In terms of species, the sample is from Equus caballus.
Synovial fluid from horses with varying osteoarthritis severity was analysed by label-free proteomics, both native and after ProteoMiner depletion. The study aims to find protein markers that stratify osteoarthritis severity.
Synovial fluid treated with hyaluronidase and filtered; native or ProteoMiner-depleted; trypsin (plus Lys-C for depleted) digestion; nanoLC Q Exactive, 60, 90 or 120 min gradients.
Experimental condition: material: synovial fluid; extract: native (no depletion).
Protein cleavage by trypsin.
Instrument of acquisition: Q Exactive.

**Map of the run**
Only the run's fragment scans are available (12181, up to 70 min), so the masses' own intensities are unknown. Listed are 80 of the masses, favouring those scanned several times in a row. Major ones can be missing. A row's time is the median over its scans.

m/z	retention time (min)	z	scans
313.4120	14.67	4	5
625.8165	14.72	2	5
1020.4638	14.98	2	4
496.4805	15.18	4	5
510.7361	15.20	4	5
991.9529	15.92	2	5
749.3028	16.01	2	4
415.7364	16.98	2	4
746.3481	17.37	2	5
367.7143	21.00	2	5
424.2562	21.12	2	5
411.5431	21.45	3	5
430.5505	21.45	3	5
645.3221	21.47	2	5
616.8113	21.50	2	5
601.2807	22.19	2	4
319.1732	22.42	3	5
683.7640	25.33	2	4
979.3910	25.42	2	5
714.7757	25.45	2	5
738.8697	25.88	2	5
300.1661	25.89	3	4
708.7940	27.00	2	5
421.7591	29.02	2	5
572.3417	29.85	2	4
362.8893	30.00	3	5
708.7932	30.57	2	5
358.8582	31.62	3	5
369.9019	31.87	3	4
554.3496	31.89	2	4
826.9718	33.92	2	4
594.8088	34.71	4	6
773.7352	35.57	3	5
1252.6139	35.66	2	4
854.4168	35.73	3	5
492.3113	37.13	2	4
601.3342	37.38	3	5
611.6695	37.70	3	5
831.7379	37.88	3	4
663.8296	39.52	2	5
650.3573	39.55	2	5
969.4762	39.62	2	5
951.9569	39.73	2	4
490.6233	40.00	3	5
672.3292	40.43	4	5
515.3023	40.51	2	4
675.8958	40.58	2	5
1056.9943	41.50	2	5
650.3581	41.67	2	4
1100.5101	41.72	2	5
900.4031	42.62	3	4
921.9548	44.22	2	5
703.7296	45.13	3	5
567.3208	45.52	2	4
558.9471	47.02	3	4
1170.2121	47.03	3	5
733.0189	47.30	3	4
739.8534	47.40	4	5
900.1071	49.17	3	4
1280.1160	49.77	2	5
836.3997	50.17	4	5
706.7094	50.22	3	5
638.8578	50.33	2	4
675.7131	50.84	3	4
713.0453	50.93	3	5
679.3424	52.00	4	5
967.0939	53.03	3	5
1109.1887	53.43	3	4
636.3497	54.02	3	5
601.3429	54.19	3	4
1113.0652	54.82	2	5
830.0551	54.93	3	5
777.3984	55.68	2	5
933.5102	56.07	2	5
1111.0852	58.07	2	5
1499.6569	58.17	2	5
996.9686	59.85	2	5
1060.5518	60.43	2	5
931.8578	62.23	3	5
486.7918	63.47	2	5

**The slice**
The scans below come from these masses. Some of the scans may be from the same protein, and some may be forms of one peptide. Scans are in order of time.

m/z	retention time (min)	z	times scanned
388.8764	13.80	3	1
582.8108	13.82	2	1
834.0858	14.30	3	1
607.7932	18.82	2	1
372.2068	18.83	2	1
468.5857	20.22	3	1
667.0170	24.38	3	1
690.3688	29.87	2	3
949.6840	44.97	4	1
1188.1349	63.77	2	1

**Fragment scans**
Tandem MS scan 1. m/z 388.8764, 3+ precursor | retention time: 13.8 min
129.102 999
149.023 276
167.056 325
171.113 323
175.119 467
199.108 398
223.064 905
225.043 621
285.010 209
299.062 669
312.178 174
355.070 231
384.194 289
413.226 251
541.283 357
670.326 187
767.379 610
Putative peptide: KAPTPEQTHR 0.99
Labelled peaks:
175.12 y1 +R
312.18 y2 +H
413.23 y3 +T
541.28 y4 +Q
670.33 y5 +E
767.38 y6 +P
384.19 y6^2+

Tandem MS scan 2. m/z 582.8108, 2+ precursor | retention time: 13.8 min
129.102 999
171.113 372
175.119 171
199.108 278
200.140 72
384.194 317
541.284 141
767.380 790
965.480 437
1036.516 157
Same neutral mass as scan 1, at another charge and at about the same time. Shared peaks include that scan's y1, y4, y6 and y6^2+.
Putative peptide: KAPTPEQTHR 0.99
Labelled peaks:
175.12 y1 +R
541.28 y4 +QTH
767.38 y6 +PE
384.19 y6^2+
965.48 y8 +PT
1036.52 y9 +A
200.14 b2 +KA
171.11 internal PT-CO
199.11 internal PT

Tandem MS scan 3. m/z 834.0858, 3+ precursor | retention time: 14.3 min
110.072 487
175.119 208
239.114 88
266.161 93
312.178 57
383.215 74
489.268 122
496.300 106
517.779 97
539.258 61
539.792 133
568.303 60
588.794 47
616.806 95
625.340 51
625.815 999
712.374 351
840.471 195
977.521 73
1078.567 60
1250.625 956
Putative peptide: no confident match

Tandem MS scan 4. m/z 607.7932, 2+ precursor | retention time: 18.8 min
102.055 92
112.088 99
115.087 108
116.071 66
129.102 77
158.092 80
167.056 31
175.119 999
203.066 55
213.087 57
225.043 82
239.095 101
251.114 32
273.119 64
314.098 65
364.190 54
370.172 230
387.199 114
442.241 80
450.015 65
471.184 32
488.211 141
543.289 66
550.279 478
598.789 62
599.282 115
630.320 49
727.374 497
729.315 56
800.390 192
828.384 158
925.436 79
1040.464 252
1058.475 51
Putative peptide: DSERPSGVPDR 0.75
Labelled peaks:
175.12 y1 +R
387.20 y3 +PD
543.29 y5 +GV
630.32 y6 +S
727.37 y7 +P
364.19 y7^2+
442.24 y8^2+ +R
550.28 y10^2+ +SE
203.07 b2 +DS
488.21 b4 +ER
729.32 b7 +PSG
828.38 b8 +V
925.44 b9 +P
1040.46 b10 +D
158.09 y1-NH3
273.12 y2-NH3
370.17 y3-NH3
314.10 b3-H2O
471.18 b4-NH3
800.39 a8
598.79 precursor-H2O^2+
599.28 precursor-NH3^2+
213.09 internal PD
102.06 immonium E
112.09 immonium R-NH3

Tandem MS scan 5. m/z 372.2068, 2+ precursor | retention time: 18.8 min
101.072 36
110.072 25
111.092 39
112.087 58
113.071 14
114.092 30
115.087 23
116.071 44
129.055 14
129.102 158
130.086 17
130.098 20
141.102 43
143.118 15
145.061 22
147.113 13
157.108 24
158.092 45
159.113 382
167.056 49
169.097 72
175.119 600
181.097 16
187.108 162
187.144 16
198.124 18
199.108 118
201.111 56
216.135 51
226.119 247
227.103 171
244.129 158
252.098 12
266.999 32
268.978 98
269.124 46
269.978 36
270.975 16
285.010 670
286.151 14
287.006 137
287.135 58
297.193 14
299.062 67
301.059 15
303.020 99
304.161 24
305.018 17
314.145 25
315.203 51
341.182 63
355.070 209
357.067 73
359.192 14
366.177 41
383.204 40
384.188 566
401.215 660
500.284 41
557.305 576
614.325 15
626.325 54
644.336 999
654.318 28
Putative peptide: VSGVPER 0.60; alternatively VGSVPER 0.15
Two adjacent residues could be the other way round.
Labelled peaks (best match):
175.12 y1 +R
304.16 y2 +E
401.22 y3 +P
500.28 y4 +V
557.31 y5 +G
644.34 y6 +S
187.11 b2 +VS
244.13 b3 +G
157.11 y1-H2O
158.09 y1-NH3
286.15 y2-H2O
287.14 y2-NH3
383.20 y3-H2O
384.19 y3-NH3
626.33 y6-H2O
169.10 b2-H2O
226.12 b3-H2O
159.11 a2
216.14 a3
145.06 internal SG
199.11 internal PE-CO
227.10 internal PE
341.18 internal SGVP
112.09 immonium R-NH3

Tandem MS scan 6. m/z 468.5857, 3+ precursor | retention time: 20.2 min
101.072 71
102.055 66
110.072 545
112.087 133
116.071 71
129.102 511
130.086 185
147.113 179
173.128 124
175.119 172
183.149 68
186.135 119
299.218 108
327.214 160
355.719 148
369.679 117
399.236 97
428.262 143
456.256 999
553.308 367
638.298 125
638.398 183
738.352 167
Putative peptide: (+57.02)-RIEPIPDNHQK 0.70
Labelled peaks:
147.11 y1 +K
738.35 y6
369.68 y6^2+
327.21 b2 +(+57.02)-RI
456.26 b3 +E
553.31 b4 +P
129.10 y1-H2O
130.09 y1-NH3
186.14 a1
299.22 a2
428.26 a3
101.07 immonium Q
102.06 immonium E
110.07 immonium H
112.09 immonium R-NH3

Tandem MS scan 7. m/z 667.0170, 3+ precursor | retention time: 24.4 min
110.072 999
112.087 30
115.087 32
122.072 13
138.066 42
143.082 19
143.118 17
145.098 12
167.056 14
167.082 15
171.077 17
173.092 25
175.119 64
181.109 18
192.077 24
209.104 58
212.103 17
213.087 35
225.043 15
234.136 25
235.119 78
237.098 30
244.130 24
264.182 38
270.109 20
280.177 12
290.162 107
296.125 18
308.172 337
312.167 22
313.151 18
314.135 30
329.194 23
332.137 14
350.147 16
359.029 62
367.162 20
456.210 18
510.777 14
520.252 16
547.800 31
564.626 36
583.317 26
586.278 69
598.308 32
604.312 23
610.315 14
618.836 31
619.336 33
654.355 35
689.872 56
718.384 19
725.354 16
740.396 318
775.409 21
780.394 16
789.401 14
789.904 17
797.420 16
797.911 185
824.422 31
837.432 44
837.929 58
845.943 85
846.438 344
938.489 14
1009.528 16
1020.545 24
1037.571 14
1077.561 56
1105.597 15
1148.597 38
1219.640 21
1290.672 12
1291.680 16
Putative peptide: VAHPN(+0.98)TAAAAGPVVRPC(+57.02)PGR 0.99
Labelled peaks:
175.12 y1 +R
329.19 y3 +PG
586.28 y5 +PC(+57.02)
1037.57 y9
547.80 y10^2+ +G
583.32 y11^2+ +A
618.84 y12^2+ +A
654.36 y13^2+ +A
689.87 y14^2+ +A
740.40 y15^2+ +T
797.91 y16^2+ +N(+0.98)
846.44 y17^2+ +P
564.63 y17^3+
610.32 y18^3+ +H
308.17 b3 +VAH
520.25 b5 +PN(+0.98)
312.17 y3-NH3
725.35 y6-NH3
824.42 y7-NH3
1020.55 y9-NH3
510.78 y9-NH3^2+
1077.56 y10-NH3
1148.60 y11-NH3
1219.64 y12-NH3
1290.67 y13-NH3
789.40 y16-NH3^2+
837.43 y17-H2O^2+
837.93 y17-NH3^2+
290.16 b3-H2O
143.12 a2
280.18 a3
115.09 internal AA-CO
143.08 internal AA
145.10 internal TA-CO
173.09 internal TA
181.11 internal AH-CO
209.10 internal AH
213.09 internal PN(+0.98)
235.12 internal HP
244.13 internal TAA
296.13 internal PN(+0.98)T-H2O
314.14 internal PN(+0.98)T
350.15 internal HPN(+0.98)
456.21 internal PN(+0.98)TAA
110.07 immonium H
112.09 immonium R-NH3
619.34 y12^2+ isotope
789.90 y16-NH3^2+ isotope
1291.68 y13-NH3 isotope

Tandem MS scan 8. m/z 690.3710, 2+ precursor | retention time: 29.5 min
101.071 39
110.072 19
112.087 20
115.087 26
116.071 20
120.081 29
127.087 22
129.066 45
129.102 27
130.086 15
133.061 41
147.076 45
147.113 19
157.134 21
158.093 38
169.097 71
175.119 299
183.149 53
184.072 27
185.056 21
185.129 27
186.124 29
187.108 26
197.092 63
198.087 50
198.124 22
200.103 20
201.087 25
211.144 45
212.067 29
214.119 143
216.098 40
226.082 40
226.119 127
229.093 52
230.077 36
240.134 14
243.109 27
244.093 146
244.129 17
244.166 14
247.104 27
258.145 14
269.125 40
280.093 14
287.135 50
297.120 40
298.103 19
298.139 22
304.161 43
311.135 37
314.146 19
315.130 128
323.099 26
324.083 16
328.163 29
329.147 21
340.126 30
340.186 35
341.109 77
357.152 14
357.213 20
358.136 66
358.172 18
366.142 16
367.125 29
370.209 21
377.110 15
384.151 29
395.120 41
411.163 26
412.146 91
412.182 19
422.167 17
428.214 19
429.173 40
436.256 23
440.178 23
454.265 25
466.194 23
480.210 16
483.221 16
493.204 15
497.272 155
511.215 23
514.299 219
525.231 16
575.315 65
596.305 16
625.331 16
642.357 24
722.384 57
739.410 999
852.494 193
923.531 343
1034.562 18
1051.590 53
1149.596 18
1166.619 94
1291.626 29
Putative peptide: VNN(+0.98)QALPQPIER 0.98
Labelled peaks:
175.12 y1 +R
304.16 y2 +E
514.30 y4 +PI
642.36 y5 +Q
739.41 y6 +P
370.21 y6^2+
852.49 y7 +L
923.53 y8 +A
1051.59 y9 +Q
1166.62 y10 +N(+0.98)
214.12 b2 +VN
329.15 b3 +N(+0.98)
158.09 y1-NH3
287.14 y2-NH3
497.27 y4-NH3
625.33 y5-NH3
722.38 y6-NH3
1034.56 y9-NH3
1149.60 y10-NH3
197.09 b2-NH3
311.14 b3-H2O
440.18 b4-NH3
511.22 b5-NH3
186.12 a2
157.13 internal AL-CO
183.15 internal LP-CO
185.13 internal AL
198.12 internal PQ-CO
200.10 internal QA
211.14 internal LP
216.10 internal N(+0.98)Q-CO
226.12 internal PQ
230.08 internal NN(+0.98)
244.09 internal N(+0.98)Q
315.13 internal N(+0.98)QA
340.19 internal PIE
358.14 internal NN(+0.98)Q
428.21 internal N(+0.98)QAL
429.17 internal NN(+0.98)QA
436.26 internal LPQP
101.07 immonium Q
112.09 immonium R-NH3

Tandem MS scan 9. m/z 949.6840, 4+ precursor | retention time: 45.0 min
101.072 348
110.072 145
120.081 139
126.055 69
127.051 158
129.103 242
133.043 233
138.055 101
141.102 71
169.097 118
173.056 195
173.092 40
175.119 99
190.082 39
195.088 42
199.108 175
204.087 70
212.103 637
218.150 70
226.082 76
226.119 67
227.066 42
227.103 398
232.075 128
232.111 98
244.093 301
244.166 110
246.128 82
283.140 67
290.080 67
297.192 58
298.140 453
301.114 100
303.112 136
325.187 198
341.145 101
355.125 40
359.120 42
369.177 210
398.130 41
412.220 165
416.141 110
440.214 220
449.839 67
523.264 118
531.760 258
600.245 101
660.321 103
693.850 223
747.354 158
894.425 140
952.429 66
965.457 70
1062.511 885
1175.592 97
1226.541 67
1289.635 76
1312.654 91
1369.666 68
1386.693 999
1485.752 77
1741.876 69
Putative peptide: GDQDAGAC(+57.02)EVNHLAC(+57.02)LPEAAAC(+57.02)VPNLPAFSHGGFSR 0.90
Labelled peaks:
175.12 y1 +R
523.26 y5
660.32 y6 +H
747.35 y7 +S
894.43 y8 +F
965.46 y9 +A
1062.51 y10 +P
531.76 y10^2+
1175.59 y11 +L
1289.64 y12 +N
1386.69 y13 +P
693.85 y13^2+
1485.75 y14 +V
173.06 b2 +GD
301.11 b3 +Q
416.14 b4 +D
1369.67 y13-NH3
398.13 b4-H2O
141.10 internal PA-CO
169.10 internal PA
195.09 internal HG
199.11 internal PE-CO
212.10 internal PN
227.10 internal PE
232.08 internal AC(+57.02)
244.09 internal DQ
290.08 internal C(+57.02)E
298.14 internal PEA
303.11 internal AAC(+57.02)
325.19 internal PNL
359.12 internal DQD
369.18 internal PEAA
440.21 internal PEAAA
600.25 internal PEAAAC(+57.02)
101.07 immonium Q
110.07 immonium H
120.08 immonium F
133.04 immonium C(cam)

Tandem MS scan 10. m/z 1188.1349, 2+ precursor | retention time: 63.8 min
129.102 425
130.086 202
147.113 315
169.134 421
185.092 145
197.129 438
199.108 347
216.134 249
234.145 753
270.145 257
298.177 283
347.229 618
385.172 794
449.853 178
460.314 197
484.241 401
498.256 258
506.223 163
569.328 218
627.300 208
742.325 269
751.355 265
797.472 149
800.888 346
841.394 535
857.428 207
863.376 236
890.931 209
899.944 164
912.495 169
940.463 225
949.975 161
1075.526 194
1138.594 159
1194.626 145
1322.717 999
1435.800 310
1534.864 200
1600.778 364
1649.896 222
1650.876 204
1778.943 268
Putative peptide: VPTADLEDVLPLAEDITTILSK, carrying a sodium ion in place of a proton (+21.982 Da) at an undetermined site 0.90
Labelled peaks:
147.11 y1 +K
234.15 y2 +S
347.23 y3 +L
460.31 y4 +I
912.50 y8
1322.72 y12
1435.80 y13 +L
1534.86 y14 +V
1649.90 y15 +D
1778.94 y16 +E
1138.59 y21^2+
197.13 b2 +VP
298.18 b3 +T
484.24 b5 +AD
841.39 b8 +LED
940.46 b9 +V
1600.78 b15
129.10 y1-H2O
130.09 y1-NH3
216.13 y2-H2O
169.13 a2
199.11 internal PT
270.15 internal PTA
385.17 internal PTAD
498.26 internal PTADL
627.30 internal PTADLE

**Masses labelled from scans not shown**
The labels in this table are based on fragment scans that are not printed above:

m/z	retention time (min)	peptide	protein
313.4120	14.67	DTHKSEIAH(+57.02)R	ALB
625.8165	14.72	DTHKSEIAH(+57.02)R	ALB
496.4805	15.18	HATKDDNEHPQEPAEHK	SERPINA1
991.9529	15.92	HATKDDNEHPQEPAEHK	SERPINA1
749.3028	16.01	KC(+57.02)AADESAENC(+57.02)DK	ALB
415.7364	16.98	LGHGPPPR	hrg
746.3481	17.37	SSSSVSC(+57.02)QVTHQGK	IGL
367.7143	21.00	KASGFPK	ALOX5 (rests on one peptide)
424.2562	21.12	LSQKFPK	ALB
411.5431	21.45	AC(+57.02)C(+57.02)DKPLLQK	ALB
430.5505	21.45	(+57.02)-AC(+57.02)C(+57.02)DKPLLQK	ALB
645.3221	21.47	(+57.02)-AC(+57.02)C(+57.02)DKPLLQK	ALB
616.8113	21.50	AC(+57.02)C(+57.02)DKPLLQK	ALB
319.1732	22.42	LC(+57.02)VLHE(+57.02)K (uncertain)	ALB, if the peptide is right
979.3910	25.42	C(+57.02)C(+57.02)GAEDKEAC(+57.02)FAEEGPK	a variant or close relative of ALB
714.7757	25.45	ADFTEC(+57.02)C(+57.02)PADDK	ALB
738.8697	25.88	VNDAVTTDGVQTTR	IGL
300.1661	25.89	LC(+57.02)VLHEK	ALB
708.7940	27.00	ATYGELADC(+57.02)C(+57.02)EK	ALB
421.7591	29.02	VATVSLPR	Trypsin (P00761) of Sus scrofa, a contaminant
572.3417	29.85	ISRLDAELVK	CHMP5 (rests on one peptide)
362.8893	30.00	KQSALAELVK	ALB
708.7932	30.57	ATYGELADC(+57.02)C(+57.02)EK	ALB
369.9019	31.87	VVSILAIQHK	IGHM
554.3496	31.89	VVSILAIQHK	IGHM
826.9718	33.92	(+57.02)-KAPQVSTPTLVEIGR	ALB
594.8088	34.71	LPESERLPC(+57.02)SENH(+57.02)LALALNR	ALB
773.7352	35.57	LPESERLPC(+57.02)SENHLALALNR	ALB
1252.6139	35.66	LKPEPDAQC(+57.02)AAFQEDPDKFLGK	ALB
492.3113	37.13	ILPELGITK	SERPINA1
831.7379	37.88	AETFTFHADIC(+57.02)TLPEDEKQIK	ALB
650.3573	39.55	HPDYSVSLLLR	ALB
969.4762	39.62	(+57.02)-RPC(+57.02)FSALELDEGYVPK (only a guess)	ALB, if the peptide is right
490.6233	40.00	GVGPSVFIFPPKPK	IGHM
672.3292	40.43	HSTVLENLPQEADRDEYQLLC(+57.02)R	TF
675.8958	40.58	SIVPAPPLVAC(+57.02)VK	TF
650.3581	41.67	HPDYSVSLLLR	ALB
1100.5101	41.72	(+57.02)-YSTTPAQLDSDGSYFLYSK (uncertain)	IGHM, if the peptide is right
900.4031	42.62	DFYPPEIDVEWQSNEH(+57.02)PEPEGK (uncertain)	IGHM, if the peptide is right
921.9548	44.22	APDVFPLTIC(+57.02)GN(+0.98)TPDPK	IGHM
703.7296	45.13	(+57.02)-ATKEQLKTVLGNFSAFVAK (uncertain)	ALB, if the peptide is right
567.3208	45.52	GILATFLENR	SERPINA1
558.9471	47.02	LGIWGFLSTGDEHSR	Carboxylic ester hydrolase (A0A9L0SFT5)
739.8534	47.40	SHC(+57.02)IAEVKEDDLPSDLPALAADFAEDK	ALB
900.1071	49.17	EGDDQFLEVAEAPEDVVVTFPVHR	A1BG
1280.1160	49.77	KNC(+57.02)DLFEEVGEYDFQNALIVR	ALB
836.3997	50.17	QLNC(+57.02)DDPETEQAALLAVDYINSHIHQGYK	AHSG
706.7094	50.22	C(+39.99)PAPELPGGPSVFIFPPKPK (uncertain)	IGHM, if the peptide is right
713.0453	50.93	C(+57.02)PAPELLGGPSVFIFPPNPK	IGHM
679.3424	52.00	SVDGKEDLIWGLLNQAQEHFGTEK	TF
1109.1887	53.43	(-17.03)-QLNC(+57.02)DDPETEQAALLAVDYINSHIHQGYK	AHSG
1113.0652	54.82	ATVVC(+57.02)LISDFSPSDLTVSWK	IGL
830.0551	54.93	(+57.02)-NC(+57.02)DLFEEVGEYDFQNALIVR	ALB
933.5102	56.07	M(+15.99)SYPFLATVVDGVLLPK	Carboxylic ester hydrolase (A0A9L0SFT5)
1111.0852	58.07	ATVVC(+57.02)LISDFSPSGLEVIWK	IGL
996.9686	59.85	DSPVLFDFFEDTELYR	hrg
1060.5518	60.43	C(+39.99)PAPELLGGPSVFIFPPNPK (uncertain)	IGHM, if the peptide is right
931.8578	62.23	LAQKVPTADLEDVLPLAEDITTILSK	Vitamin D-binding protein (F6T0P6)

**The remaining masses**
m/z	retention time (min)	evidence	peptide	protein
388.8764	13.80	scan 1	KAPTPEQTHR	SERPINF2
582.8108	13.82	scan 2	KAPTPEQTHR	SERPINF2
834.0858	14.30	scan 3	unknown	-
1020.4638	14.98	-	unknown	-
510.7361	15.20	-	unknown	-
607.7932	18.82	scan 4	DSERPSGVPDR (uncertain)	-
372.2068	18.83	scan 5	VSGVPER (uncertain)	-
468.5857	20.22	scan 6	(+57.02)-RIEPIPDNHQK (uncertain)	IGHM (or a close relative), if the peptide is right
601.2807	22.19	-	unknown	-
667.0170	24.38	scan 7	VAHPN(+0.98)TAAAAGPVVRPC(+57.02)PGR	AHSG
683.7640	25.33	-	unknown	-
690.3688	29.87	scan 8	VNN(+0.98)QALPQPIER	IGHM
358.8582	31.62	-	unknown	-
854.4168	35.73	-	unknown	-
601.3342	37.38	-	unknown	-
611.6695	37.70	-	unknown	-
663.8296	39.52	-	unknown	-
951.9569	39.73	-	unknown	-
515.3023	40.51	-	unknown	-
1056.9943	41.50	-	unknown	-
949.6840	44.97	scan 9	GDQDAGAC(+57.02)EVNHLAC(+57.02)LPEAAAC(+57.02)VPNLPAFSHGGFSR	G6PC1
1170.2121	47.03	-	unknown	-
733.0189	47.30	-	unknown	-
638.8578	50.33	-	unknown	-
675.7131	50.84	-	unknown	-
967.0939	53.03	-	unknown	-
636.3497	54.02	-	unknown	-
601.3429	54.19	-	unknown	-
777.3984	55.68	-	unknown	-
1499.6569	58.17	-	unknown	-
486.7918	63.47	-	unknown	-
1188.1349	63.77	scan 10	VPTADLEDVLPLAEDITTILSK and a sodium ion in place of a proton (+21.982 Da), position not fixed by the fragments	Vitamin D-binding protein (F6T0P6)